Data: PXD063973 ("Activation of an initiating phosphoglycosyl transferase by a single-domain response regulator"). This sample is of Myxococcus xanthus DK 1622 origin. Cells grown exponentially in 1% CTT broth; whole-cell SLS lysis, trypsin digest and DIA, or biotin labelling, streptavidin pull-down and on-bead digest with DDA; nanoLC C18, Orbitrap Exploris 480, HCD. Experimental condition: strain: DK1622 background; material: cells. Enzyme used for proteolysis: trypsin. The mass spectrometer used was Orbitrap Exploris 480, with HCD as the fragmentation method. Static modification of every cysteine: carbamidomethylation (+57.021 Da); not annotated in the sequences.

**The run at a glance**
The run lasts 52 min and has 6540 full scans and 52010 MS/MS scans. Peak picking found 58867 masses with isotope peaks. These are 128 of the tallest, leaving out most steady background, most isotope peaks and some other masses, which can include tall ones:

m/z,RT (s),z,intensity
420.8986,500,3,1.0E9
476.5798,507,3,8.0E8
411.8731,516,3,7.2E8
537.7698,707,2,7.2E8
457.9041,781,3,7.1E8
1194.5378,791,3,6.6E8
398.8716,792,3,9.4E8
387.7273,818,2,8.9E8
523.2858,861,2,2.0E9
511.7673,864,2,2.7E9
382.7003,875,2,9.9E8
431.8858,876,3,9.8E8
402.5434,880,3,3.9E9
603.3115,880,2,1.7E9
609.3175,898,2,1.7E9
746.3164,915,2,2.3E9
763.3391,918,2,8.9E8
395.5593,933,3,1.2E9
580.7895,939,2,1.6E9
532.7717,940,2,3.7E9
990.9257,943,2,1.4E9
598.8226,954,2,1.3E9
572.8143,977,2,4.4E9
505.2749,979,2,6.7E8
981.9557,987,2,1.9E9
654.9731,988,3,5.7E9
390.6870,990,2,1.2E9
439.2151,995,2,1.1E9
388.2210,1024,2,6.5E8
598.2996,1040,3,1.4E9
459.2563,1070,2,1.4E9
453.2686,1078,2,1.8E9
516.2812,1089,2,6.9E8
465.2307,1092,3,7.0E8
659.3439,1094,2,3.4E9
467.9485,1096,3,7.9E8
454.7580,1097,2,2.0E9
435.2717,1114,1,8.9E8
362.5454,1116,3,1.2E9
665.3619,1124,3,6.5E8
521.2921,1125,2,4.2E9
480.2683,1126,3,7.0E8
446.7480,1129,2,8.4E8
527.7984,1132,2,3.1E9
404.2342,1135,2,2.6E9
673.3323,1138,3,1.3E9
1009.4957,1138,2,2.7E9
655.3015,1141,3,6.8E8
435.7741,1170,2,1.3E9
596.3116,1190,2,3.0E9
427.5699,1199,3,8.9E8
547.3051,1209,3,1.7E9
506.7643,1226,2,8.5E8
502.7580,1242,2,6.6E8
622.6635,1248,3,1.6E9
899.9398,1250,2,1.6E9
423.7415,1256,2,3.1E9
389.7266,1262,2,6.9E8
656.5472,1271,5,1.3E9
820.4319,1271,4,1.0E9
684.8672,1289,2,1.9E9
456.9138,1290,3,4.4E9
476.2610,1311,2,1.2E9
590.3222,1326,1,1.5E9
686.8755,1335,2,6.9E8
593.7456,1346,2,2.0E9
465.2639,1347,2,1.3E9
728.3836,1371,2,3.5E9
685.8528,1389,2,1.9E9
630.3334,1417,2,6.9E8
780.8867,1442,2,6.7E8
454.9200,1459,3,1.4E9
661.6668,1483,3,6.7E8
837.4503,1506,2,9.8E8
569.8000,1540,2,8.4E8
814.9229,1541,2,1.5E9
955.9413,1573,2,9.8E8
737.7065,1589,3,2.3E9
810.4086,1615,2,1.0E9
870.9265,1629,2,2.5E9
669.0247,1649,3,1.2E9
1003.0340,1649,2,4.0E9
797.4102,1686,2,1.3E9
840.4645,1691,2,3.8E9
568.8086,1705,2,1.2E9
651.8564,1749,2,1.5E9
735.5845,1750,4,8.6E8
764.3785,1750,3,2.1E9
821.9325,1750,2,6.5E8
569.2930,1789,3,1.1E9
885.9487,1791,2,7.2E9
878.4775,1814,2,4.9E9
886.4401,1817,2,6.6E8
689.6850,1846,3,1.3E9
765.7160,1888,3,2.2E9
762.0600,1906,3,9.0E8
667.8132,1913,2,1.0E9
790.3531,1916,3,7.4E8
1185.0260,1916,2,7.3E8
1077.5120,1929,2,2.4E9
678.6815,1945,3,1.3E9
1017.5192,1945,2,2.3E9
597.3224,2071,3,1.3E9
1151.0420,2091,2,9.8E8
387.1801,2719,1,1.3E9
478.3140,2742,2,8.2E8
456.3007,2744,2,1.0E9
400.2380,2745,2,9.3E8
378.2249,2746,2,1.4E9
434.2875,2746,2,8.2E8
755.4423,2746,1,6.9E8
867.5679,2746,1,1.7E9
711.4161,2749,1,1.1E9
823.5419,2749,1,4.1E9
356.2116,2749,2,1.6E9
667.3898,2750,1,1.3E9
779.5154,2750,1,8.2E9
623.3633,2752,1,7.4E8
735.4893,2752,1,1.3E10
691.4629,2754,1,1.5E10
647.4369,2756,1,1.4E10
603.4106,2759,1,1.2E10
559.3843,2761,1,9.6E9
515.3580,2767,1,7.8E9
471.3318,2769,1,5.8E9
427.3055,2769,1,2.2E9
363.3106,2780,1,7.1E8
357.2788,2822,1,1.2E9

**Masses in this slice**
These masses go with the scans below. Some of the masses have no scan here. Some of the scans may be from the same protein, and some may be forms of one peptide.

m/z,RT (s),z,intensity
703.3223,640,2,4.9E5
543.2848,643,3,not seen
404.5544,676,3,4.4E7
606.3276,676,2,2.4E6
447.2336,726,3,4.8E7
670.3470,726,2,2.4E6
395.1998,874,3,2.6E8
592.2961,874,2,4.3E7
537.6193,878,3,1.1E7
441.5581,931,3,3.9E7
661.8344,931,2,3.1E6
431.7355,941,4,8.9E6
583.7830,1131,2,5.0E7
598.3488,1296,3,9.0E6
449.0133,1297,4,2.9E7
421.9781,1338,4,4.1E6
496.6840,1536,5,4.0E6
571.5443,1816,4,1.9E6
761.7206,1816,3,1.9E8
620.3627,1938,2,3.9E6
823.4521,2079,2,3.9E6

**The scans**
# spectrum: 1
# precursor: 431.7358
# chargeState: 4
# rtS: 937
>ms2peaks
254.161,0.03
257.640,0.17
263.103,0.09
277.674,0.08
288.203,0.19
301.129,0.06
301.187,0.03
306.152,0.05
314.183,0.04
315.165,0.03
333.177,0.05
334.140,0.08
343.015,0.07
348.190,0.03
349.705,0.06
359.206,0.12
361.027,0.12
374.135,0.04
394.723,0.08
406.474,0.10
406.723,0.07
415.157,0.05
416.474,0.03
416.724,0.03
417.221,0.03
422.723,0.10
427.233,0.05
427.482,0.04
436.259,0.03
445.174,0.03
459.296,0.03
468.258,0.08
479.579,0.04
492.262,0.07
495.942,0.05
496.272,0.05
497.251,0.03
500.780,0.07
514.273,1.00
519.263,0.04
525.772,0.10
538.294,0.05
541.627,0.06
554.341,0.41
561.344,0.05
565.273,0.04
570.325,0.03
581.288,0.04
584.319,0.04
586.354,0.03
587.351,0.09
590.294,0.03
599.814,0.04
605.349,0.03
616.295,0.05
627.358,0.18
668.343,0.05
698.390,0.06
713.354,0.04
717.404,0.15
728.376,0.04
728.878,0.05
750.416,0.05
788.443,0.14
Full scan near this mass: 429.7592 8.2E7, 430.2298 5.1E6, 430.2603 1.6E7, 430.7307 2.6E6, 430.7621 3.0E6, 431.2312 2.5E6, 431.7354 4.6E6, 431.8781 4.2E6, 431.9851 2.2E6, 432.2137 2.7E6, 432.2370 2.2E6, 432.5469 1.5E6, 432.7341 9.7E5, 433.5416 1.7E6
Suggested sequence: THRESIEALRQDIR
How sure: 0.90
Competing matches: nothing close
Labelled peaks: y2 288.203, y7^2+ 436.259, y8^2+ 500.780, y12^3+ 495.942, y13^3+ 541.627, y13^4+ 406.474, b5^2+ 306.152, b12^3+ 479.579, y8-NH3^2+ 492.262, prec-H2O^4+ 427.233, prec-NH3^4+ 427.482, y13^4+ M+1 406.723, y12^3+ M+1 496.272
Likely interfering peptide: GGEDFAYPRPGK (3+, m/z 431.88): y3 301.187, y5 554.341, y6 717.404, y7 788.443

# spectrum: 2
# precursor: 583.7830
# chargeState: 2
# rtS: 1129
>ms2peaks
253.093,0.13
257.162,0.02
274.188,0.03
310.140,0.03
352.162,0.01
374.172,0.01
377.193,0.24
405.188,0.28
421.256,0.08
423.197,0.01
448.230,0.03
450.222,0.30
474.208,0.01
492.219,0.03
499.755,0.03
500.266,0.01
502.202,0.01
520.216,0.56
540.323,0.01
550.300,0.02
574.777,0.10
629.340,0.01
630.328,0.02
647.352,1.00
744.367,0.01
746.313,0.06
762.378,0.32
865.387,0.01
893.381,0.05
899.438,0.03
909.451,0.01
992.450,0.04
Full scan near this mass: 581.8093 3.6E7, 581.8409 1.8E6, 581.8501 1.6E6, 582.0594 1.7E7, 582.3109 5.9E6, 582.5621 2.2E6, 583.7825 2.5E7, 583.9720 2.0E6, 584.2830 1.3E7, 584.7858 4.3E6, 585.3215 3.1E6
Suggested sequence: (-17.03)-QGVHDPEFVR
How sure: 0.99
Competing matches: nothing close
Labelled peaks: y2 274.188, y3 421.256, y4 550.300, y5 647.352, y6 762.378, y7 899.438, y7^2+ 450.222, y8^2+ 499.755, b4 405.188, b5 520.216, b7 746.313, b8 893.381, b9 992.450, y2-NH3 257.162, y5-H2O 629.340, y5-NH3 630.328, y6-H2O 744.367, b5-H2O 502.202, a4 377.193, a5 492.219, a8 865.387, prec-H2O^2+ 574.777, int(HD) 253.093, int(VHD) 352.162, int(PEF) 374.172

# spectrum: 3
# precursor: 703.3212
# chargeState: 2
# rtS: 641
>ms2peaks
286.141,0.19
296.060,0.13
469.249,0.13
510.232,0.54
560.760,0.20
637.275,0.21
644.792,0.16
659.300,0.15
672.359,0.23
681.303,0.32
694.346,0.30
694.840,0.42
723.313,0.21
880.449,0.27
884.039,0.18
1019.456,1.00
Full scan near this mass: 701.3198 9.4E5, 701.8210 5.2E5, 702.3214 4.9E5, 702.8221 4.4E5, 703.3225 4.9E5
Suggested sequence: VADTPAQCATSER
How sure: 0.90
Competing matches: nothing close
Labelled peaks: y6 723.313, y9 1019.456, y9^2+ 510.232, y10^2+ 560.760, b3 286.141, y12-H2O^2+ 644.792

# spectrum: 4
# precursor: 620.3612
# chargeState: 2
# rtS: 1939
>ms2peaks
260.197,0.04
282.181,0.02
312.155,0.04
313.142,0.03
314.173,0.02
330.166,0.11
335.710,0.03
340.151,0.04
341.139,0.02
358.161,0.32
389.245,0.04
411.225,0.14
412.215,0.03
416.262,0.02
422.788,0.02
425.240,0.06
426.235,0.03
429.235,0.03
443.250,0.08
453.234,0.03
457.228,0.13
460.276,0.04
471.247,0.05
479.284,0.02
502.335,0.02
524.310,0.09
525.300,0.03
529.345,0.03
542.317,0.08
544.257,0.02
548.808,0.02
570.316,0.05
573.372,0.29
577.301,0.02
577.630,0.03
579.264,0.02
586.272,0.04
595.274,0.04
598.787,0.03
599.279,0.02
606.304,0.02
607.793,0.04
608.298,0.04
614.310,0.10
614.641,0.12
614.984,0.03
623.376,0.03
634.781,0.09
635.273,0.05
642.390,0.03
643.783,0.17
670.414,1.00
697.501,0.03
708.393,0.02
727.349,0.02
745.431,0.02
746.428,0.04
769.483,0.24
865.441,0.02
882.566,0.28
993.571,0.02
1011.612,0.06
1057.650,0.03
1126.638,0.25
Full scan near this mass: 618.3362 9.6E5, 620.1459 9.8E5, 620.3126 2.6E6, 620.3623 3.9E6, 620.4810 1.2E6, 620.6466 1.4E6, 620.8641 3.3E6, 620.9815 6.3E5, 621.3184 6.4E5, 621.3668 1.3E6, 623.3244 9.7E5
Suggested sequence: LN(+0.98)ELVPLAELK
How sure: 0.99
Competing matches: nothing close
Labelled peaks: y2 260.197, y3 389.245, y4 460.276, y6 670.414, y6^2+ 335.710, y7 769.483, y8 882.566, y9 1011.612, y10 1126.638, b3 358.161, b4 471.247, b5 570.316, y4-NH3 443.250, b3-H2O 340.151, b3-NH3 341.139, b4-H2O 453.234, a3 330.166, a5 542.317, int(PLA) 282.181, int(LAE) 314.173, int(PLAE) 411.225, int(N(+0.98)ELV) 457.228, int(PLAEL) 524.310

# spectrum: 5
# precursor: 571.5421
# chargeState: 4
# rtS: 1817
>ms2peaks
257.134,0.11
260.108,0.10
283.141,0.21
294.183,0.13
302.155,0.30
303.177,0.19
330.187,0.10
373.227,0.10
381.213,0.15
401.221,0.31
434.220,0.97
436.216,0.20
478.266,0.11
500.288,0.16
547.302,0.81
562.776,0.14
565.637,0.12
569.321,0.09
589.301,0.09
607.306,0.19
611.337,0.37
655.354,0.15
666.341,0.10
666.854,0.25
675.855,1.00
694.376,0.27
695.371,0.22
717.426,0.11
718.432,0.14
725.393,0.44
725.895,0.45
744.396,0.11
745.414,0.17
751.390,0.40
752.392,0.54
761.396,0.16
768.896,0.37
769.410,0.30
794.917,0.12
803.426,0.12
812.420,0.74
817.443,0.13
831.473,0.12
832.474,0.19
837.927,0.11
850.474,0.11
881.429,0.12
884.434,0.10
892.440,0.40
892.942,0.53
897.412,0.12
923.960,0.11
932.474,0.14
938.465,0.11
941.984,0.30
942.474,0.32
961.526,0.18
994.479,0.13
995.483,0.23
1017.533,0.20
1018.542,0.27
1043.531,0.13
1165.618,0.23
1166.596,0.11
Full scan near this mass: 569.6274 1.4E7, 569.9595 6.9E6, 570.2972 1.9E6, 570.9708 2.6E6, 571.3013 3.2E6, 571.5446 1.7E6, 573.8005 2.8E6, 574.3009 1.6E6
Suggested sequence: AVMVVCSSVETFRPLPESFK
How sure: 0.99
Competing matches: nothing close
Labelled peaks: y2 294.183, y3 381.213, y5 607.306, y7 817.443, y10^2+ 611.337, y11^2+ 675.855, y12^2+ 725.393, y13^2+ 768.896, y14^2+ 812.420, y15^2+ 892.440, y16^2+ 941.984, b3 302.155, b4 401.221, b5 500.288, b18^2+ 995.483, y5-H2O 589.301, y8-H2O^2+ 478.266, y11-H2O^2+ 666.854, y14-H2O^2+ 803.426, a4 373.227, int(VMV) 330.187, y12^2+ M+1 725.895, y15^2+ M+1 892.942
Likely interfering peptide: KLGTGLFGGEGFIMQR (3+, m/z 570.97): y2 303.177, y3 434.220, y4 547.302, b7 717.426, y6 751.390, b9 831.473, y9 994.479, b11 1017.533

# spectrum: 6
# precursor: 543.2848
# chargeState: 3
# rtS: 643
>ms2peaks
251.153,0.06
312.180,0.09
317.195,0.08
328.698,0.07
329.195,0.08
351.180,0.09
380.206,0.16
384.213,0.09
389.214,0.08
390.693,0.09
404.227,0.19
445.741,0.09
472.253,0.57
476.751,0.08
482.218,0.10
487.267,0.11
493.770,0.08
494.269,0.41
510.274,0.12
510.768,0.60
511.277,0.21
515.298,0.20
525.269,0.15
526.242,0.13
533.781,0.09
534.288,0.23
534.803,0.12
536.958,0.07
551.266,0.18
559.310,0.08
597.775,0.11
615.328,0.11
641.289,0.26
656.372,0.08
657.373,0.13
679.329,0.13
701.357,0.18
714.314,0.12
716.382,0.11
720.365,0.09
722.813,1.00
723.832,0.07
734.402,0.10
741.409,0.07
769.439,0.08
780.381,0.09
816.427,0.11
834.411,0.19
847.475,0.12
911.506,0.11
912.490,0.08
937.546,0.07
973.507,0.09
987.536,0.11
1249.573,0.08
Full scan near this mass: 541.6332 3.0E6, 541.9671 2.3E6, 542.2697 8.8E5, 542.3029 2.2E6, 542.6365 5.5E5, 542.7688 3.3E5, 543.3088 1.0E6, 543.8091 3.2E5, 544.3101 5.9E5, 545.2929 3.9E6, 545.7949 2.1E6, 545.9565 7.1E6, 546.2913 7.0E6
Suggested sequence: GKGHPIGSLTQM(+15.99)GTAR via the M+1 peak
How sure: 0.90
Competing matches: nothing close
Labelled peaks: y4 404.227, y5 551.266, y6 679.329, y7 780.381, y7^2+ 390.693, b4 380.206, b8 734.402, b9 847.475, y3-H2O 329.195, y5-CH4SO 487.267, y12-H2O^2+ 615.328, b8-H2O 716.382, prec-H2O^3+ 536.958

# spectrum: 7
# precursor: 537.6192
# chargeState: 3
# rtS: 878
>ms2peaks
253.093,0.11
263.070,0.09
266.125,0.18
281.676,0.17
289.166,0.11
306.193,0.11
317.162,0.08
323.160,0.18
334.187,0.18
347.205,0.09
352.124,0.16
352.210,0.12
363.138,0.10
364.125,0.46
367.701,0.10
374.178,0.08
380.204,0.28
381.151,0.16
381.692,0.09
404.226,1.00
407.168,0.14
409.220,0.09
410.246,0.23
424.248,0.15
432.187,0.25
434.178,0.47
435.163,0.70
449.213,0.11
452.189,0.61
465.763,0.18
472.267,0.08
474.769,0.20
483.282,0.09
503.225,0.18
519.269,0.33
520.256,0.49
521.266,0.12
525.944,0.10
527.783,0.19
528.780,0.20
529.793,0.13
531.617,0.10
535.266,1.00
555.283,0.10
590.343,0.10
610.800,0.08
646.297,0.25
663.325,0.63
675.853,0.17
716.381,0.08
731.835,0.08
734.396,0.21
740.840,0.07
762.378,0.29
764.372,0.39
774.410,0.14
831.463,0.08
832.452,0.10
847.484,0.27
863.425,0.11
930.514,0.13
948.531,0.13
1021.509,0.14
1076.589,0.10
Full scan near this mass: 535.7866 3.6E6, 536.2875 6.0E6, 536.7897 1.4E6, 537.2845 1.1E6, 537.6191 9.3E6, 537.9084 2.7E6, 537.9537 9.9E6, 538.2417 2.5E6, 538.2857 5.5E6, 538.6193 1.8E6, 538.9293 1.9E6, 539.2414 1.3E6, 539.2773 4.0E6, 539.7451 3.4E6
Suggested sequence: GKGHPIGSLTQMGTAR
How sure: 0.99
Competing matches: nothing close
Labelled peaks: y3 347.205, y4 404.226, y5 535.266, y6 663.325, y7 764.372, y10 1021.509, b4 380.204, b6 590.343, b8 734.396, b8^2+ 367.701, b9 847.484, b9^2+ 424.248, b10 948.531, b10^2+ 474.769, b11 1076.589, y6-NH3 646.297, y6-H2O^2+ 323.160, y7-NH3^2+ 374.178, y13-H2O^2+ 675.853, b8-H2O 716.381, b10-H2O 930.514, b10-H2O^2+ 465.763, b11-H2O^2+ 529.793, a4 352.210, prec-H2O^3+ 531.617

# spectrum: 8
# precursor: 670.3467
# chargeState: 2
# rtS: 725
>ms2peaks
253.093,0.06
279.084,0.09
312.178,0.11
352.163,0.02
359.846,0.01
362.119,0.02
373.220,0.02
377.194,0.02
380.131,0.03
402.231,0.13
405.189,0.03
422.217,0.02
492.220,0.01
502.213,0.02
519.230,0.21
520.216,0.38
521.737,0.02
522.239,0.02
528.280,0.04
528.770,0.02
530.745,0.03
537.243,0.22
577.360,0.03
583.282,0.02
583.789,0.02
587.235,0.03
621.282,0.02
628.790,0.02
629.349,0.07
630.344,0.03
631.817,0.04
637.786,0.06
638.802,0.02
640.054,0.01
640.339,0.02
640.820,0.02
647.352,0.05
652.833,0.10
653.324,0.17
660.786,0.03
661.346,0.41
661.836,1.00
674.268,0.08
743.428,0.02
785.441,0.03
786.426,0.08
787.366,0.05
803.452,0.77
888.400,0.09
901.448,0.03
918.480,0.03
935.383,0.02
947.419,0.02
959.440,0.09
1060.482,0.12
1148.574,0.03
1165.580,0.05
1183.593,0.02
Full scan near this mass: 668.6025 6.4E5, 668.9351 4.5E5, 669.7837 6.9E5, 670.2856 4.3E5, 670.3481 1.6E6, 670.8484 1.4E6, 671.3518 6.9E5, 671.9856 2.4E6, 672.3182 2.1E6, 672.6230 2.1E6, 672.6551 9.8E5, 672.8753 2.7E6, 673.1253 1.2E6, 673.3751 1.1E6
Suggested sequence: QGVHDPEFVRR
How sure: 0.99
Competing matches: nothing close
Labelled peaks: y4 577.360, y6 803.452, y6^2+ 402.231, y7 918.480, y8^2+ 528.280, b4 422.217, b5 537.243, b10 1165.580, y6-H2O 785.441, y6-NH3 786.426, y7-NH3 901.448, b4-NH3 405.189, b5-H2O 519.230, b5-NH3 520.216, prec-H2O^2+ 661.346, prec-NH3^2+ 661.836, int(HD) 253.093, int(VHD) 352.163
Likely interfering peptide: M(+15.99)MTATLSCDHR (2+, m/z 669.78): b2 279.084, y2 312.178, b3 380.131, y4 587.235, y5 674.268, y7 888.400, y8 959.440, y9 1060.482

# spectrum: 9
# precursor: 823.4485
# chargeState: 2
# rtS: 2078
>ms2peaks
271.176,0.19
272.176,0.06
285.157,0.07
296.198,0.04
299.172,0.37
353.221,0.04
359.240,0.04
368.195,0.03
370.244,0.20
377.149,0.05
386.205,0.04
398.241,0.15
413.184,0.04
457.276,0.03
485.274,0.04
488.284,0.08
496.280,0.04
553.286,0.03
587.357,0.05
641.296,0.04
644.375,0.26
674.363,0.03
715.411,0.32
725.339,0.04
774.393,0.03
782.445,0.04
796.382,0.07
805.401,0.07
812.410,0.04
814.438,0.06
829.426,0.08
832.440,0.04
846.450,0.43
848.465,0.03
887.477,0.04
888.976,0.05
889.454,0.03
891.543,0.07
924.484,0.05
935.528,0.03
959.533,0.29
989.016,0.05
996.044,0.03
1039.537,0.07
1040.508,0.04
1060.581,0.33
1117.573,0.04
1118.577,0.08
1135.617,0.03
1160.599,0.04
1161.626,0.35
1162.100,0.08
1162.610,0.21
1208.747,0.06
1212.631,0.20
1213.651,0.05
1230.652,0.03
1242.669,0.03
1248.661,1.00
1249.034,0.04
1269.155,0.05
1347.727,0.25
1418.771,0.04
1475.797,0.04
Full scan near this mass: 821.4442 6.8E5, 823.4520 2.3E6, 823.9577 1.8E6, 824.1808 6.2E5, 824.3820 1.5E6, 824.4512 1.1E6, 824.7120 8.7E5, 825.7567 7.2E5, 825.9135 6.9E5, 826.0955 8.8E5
Suggested sequence: GLGAVSTTLMAGVELAR
How sure: 0.99
Competing matches: nothing close
Labelled peaks: y3 359.240, y4 488.284, y5 587.357, y6 644.375, y7 715.411, y8 846.450, y9 959.533, y10 1060.581, y11 1161.626, y12 1248.661, y13 1347.727, y13^2+ 674.363, y14 1418.771, y15 1475.797, b4 299.172, b5 398.241, b6 485.274, y8-NH3 829.426, y12-H2O 1230.652, b9-H2O 782.445, a4 271.176, a5 370.244, a6 457.276, prec-H2O^2+ 814.438

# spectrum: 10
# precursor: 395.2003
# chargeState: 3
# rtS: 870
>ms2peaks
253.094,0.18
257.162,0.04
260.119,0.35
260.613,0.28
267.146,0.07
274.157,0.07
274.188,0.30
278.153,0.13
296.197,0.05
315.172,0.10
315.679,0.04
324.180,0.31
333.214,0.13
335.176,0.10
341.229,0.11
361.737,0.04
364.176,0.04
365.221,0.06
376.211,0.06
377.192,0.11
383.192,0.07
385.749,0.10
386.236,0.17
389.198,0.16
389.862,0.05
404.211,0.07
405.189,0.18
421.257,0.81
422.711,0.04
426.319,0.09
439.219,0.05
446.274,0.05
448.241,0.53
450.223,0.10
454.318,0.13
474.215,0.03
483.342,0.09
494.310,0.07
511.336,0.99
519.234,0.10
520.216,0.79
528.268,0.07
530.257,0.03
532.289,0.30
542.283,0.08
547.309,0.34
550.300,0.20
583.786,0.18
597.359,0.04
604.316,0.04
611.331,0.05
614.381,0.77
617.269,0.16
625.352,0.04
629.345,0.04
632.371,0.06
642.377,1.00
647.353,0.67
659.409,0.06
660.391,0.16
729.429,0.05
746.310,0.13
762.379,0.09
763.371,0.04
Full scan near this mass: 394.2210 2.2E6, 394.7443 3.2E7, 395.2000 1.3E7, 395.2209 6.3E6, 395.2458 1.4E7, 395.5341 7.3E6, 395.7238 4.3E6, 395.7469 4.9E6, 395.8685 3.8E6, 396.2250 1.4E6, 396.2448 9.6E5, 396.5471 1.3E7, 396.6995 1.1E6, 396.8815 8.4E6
Against scan 2, the neutral mass is about 17.03 Da heavier. The peaks in common include that scan's y2, y3, y4, y5, y6 and y7^2+.
Suggested sequence: QGVHDPEFVR
How sure: 0.99
Competing matches: nothing close
Labelled peaks: y2 274.188, y3 421.257, y4 550.300, y5 647.353, y5^2+ 324.180, y6 762.379, y7^2+ 450.223, y9^2+ 528.268, y4-H2O 532.289, y5-H2O 629.345, y5-H2O^2+ 315.172, b3-H2O 267.146, b4-NH3 405.189, b5-H2O 519.234, b5-NH3 520.216, b5-H2O^2+ 260.119, b5-NH3^2+ 260.613, b6-NH3 617.269, b7-NH3 746.310, a3 257.162, prec-H2O^3+ 389.198, int(HD) 253.094
Likely interfering peptide: RIALGMK (2+, m/z 394.74): y2 278.153, y3 335.176, b3 341.229, b4 454.318, b5 511.336, b6 642.377

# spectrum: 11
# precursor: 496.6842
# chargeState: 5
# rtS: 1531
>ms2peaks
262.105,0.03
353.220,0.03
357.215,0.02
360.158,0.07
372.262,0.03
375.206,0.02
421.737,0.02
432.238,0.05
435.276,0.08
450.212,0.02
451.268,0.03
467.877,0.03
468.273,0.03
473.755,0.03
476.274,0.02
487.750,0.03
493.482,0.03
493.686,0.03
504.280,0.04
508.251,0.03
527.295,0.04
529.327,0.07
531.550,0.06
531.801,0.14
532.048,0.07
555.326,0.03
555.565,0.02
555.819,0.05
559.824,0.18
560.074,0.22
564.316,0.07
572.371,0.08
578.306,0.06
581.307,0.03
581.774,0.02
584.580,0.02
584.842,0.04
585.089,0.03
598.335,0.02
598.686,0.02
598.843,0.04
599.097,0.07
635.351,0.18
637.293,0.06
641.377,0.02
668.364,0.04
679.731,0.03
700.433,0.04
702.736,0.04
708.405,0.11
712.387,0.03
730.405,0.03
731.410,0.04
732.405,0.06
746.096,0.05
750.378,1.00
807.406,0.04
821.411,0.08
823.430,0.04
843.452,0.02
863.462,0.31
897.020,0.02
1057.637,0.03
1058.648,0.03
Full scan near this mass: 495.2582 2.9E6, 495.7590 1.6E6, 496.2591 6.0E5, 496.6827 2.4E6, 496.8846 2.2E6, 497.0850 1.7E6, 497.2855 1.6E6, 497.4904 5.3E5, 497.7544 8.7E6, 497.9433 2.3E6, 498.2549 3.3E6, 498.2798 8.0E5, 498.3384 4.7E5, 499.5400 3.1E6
Suggested sequence: SGVLSDKHLEEVKPFLQSIKPK
How sure: 0.90
Competing matches: nothing close
Labelled peaks: y3 372.262, y5 572.371, y6 700.433, y9 1057.637, y9^2+ 529.327, y9^3+ 353.220, y15^2+ 897.020, y18^3+ 708.405, y20^5+ 467.877, b4 357.215, b20^3+ 746.096, b8-NH3 807.406, y9 M+1 1058.648

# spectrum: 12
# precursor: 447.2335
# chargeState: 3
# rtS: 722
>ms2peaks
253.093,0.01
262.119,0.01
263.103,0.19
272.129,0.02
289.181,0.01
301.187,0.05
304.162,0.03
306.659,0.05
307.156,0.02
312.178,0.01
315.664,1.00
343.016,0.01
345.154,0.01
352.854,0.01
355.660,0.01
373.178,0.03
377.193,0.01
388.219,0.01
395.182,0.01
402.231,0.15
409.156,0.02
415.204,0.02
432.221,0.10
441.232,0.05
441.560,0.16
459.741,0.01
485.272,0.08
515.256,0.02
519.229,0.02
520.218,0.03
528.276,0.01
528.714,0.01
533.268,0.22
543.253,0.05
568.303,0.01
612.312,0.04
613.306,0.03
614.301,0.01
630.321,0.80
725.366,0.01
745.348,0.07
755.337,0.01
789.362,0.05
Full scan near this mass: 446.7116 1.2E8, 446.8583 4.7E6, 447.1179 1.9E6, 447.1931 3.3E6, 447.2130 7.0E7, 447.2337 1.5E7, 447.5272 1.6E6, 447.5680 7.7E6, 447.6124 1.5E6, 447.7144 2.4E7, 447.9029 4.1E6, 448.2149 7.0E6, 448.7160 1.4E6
Suggested sequence: QGVHDPEFVRR
How sure: 0.90
Competing matches: nothing close
Labelled peaks: y4^2+ 289.181, y6^2+ 402.231, y7^2+ 459.741, y8^2+ 528.276, b5-H2O 519.229, b5-NH3 520.218, prec-H2O^3+ 441.232, prec-NH3^3+ 441.560
Likely interfering peptide: NFM(+15.99)PSPGK (2+, m/z 447.21): b2 262.119, y3 301.187, y4 388.219, b3 409.156, y5 485.272

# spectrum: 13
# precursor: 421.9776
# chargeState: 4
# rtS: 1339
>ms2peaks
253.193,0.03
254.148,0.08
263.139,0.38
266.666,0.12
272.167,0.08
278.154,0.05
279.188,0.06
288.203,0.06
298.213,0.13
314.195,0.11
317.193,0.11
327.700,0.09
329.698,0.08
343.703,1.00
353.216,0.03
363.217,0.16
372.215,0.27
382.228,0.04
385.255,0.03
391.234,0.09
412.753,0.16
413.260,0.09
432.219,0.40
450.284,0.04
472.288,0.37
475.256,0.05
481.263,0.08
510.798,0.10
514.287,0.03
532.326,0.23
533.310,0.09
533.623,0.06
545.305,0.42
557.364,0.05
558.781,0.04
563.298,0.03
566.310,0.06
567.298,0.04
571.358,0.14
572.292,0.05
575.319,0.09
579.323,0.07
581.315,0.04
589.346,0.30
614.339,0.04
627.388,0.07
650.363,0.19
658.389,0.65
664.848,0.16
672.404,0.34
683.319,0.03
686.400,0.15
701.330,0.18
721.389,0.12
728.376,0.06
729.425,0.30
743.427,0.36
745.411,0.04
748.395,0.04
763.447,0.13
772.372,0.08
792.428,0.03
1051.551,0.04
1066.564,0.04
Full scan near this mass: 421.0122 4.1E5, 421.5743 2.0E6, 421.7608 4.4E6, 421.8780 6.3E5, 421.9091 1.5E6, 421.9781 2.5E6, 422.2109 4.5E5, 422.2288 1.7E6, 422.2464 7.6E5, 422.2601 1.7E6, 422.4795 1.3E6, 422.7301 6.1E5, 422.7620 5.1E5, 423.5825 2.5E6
Suggested sequence: SGVLSDKHLEEVKPF
How sure: 0.75
Competing matches: nothing close
Labelled peaks: y2 263.139, y3 391.234, y6 748.395, y11^2+ 664.848, y12^2+ 721.389, y12^3+ 481.263, y13^3+ 514.287, b10 1066.564, b12^3+ 432.219

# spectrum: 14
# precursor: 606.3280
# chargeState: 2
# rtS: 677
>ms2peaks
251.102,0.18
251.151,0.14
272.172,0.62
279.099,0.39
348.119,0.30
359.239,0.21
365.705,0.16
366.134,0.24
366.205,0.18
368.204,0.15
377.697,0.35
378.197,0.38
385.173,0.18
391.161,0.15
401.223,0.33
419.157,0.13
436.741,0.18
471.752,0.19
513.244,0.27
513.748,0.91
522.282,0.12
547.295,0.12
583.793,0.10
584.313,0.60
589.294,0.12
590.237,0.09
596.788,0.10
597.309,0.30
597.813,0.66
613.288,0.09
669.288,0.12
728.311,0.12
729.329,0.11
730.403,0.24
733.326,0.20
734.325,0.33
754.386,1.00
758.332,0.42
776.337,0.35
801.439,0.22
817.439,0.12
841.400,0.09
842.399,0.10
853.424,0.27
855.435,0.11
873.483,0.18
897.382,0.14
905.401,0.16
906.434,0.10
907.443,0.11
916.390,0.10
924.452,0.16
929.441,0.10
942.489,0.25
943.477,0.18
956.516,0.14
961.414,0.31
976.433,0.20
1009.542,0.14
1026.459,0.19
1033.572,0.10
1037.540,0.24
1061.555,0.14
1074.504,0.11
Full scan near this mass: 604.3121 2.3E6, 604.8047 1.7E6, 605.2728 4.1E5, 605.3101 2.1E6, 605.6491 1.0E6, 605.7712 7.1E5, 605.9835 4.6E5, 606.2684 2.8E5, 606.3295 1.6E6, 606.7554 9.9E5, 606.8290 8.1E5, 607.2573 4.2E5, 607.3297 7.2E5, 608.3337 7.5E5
Suggested sequence: THRESIEALR
How sure: 0.90
Competing matches: nothing close
Labelled peaks: y3 359.239, y7 817.439, b7 853.424, b8 924.452, b9 1037.540, y8-NH3 956.516, y9-NH3^2+ 547.295, b8-H2O 906.434, a9 1009.542, prec-NH3^2+ 597.813, b8-H2O M+1 907.443
Likely interfering peptide: NPRPPPAAASTPQEQPR (3+, m/z 605.32): y2 272.172, b3 368.204, b7 730.403, y6 754.386, b8 801.439, y7 855.435

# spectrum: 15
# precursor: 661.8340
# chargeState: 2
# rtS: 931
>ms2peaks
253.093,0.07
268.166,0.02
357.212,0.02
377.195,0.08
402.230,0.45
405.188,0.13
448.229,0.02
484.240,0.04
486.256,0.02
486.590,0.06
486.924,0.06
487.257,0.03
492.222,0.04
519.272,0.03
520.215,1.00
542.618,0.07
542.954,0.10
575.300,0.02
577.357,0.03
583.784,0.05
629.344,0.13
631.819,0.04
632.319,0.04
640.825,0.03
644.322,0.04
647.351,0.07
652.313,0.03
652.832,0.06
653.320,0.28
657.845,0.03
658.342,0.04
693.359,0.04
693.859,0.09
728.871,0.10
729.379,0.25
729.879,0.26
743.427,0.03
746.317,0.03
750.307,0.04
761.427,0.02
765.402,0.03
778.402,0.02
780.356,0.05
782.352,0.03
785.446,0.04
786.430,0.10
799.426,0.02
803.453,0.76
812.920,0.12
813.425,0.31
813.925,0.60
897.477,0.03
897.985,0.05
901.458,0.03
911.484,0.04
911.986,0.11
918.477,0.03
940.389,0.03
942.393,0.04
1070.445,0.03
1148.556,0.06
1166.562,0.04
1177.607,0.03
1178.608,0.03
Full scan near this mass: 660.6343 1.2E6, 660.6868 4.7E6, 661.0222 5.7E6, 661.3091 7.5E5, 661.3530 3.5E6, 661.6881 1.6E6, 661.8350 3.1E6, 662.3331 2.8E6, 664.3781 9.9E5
Against scan 8, this peptide measures about 17.03 Da lighter. The peaks in common include that scan's y4, y6, y6^2+ and y7. Shifted by that mass: that scan's b4 to 405.188, b5 to 520.215, b10 to 1148.556.
Suggested sequence: (-17.03)-QGVHDPEFVRR
How sure: 0.90
Competing matches: nothing close
Labelled peaks: y4 577.357, y6 803.453, y6^2+ 402.230, y7 918.477, b4 405.188, b5 520.215, b7 746.317, b10 1148.556, y6-H2O 785.446, y6-NH3 786.430, y7-NH3 901.458, y8-H2O^2+ 519.272, a4 377.195, a5 492.222, prec-H2O^2+ 652.832, prec-NH3^2+ 653.320, int(HD) 253.093, int(PEFVR) 629.344

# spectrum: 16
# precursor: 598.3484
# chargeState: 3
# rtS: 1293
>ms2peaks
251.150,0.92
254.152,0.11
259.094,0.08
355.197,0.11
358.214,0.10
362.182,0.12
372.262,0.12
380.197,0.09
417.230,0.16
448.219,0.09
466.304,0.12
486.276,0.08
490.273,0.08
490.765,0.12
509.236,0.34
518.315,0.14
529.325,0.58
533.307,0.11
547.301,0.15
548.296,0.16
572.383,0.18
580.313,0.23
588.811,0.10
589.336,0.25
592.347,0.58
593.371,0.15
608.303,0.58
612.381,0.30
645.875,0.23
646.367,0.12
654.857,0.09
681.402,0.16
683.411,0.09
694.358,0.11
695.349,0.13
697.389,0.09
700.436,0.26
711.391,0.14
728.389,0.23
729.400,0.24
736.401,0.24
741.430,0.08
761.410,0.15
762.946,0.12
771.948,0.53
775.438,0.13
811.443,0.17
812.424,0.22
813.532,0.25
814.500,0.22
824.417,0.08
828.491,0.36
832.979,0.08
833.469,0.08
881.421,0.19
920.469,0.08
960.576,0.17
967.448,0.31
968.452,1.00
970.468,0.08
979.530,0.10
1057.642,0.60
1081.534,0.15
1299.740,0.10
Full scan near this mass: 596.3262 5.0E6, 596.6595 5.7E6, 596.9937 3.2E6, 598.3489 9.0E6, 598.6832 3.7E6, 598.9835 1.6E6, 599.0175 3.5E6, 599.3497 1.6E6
Against scan 11, the neutral mass is about 686.36 Da lighter. Recurring here: that scan's y3, y5, y6, y9 and y9^2+.
Suggested sequence: HLEEVKPFLQSIKPK
How sure: 0.99
Competing matches: nothing close
Labelled peaks: y3 372.262, y5 572.383, y6 700.436, y9 1057.642, y9^2+ 529.325, y10^2+ 593.371, y13^2+ 771.948, y14^2+ 828.491, b2 251.150, b3 380.197, b4 509.236, b5 608.303, b6 736.401, b7^2+ 417.230, b8^2+ 490.765, b9^2+ 547.301, b11^2+ 654.857, b12^2+ 711.391, b13^2+ 775.438, y6-NH3 683.411, y13-H2O^2+ 762.946, b3-H2O 362.182, a5 580.313, prec-H2O^3+ 592.347, int(EE) 259.094, int(PFL) 358.214

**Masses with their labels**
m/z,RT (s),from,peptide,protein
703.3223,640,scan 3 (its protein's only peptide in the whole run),VADTPAQCATSER,Lipoprotein (Q1DA32) (rests on one peptide)
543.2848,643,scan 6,GKGHPIGSLTQM(+15.99)GTAR via the M+1 peak,Myo-inositol-1-phosphate synthase (Q1DF51)
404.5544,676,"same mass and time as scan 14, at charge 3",THRESIEALR,Myo-inositol-1-phosphate synthase (Q1DF51)
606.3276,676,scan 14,THRESIEALR,Myo-inositol-1-phosphate synthase (Q1DF51)
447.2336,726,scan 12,QGVHDPEFVRR,Myo-inositol-1-phosphate synthase (Q1DF51)
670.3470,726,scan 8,QGVHDPEFVRR,Myo-inositol-1-phosphate synthase (Q1DF51)
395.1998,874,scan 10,QGVHDPEFVR,Myo-inositol-1-phosphate synthase (Q1DF51)
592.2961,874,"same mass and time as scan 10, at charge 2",QGVHDPEFVR,Myo-inositol-1-phosphate synthase (Q1DF51)
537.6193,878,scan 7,GKGHPIGSLTQMGTAR,Myo-inositol-1-phosphate synthase (Q1DF51)
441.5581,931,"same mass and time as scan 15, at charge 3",(-17.03)-QGVHDPEFVRR,Myo-inositol-1-phosphate synthase (Q1DF51)
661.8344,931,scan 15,(-17.03)-QGVHDPEFVRR,Myo-inositol-1-phosphate synthase (Q1DF51)
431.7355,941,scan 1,THRESIEALRQDIR,Myo-inositol-1-phosphate synthase (Q1DF51)
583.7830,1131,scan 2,(-17.03)-QGVHDPEFVR,Myo-inositol-1-phosphate synthase (Q1DF51)
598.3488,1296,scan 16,HLEEVKPFLQSIKPK,Myo-inositol-1-phosphate synthase (Q1DF51)
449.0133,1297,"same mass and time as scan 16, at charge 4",HLEEVKPFLQSIKPK,Myo-inositol-1-phosphate synthase (Q1DF51)
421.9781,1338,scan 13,SGVLSDKHLEEVKPF (uncertain),"Myo-inositol-1-phosphate synthase (Q1DF51), if the peptide is right"
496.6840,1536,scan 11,SGVLSDKHLEEVKPFLQSIKPK,Myo-inositol-1-phosphate synthase (Q1DF51)
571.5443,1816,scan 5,AVMVVCSSVETFRPLPESFK,Myo-inositol-1-phosphate synthase (Q1DF51)
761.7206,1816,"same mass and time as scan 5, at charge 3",AVMVVCSSVETFRPLPESFK,Myo-inositol-1-phosphate synthase (Q1DF51)
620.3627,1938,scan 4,LN(+0.98)ELVPLAELK,Myo-inositol-1-phosphate synthase (Q1DF51)
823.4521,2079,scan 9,GLGAVSTTLMAGVELAR,Myo-inositol-1-phosphate synthase (Q1DF51)

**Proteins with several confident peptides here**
- Scans 1, 2, 4, 5, 6, 7, 8, 9, 10, 11, 12, 14, 15 and 16: 10 peptides of Myo-inositol-1-phosphate synthase (MXAN_0452, Q1DF51). These scans cover residues 20-36, 38-53, 65-75, 96-128, 139-152 and 163-182 of its 444 residues. Scan 13 may belong here too.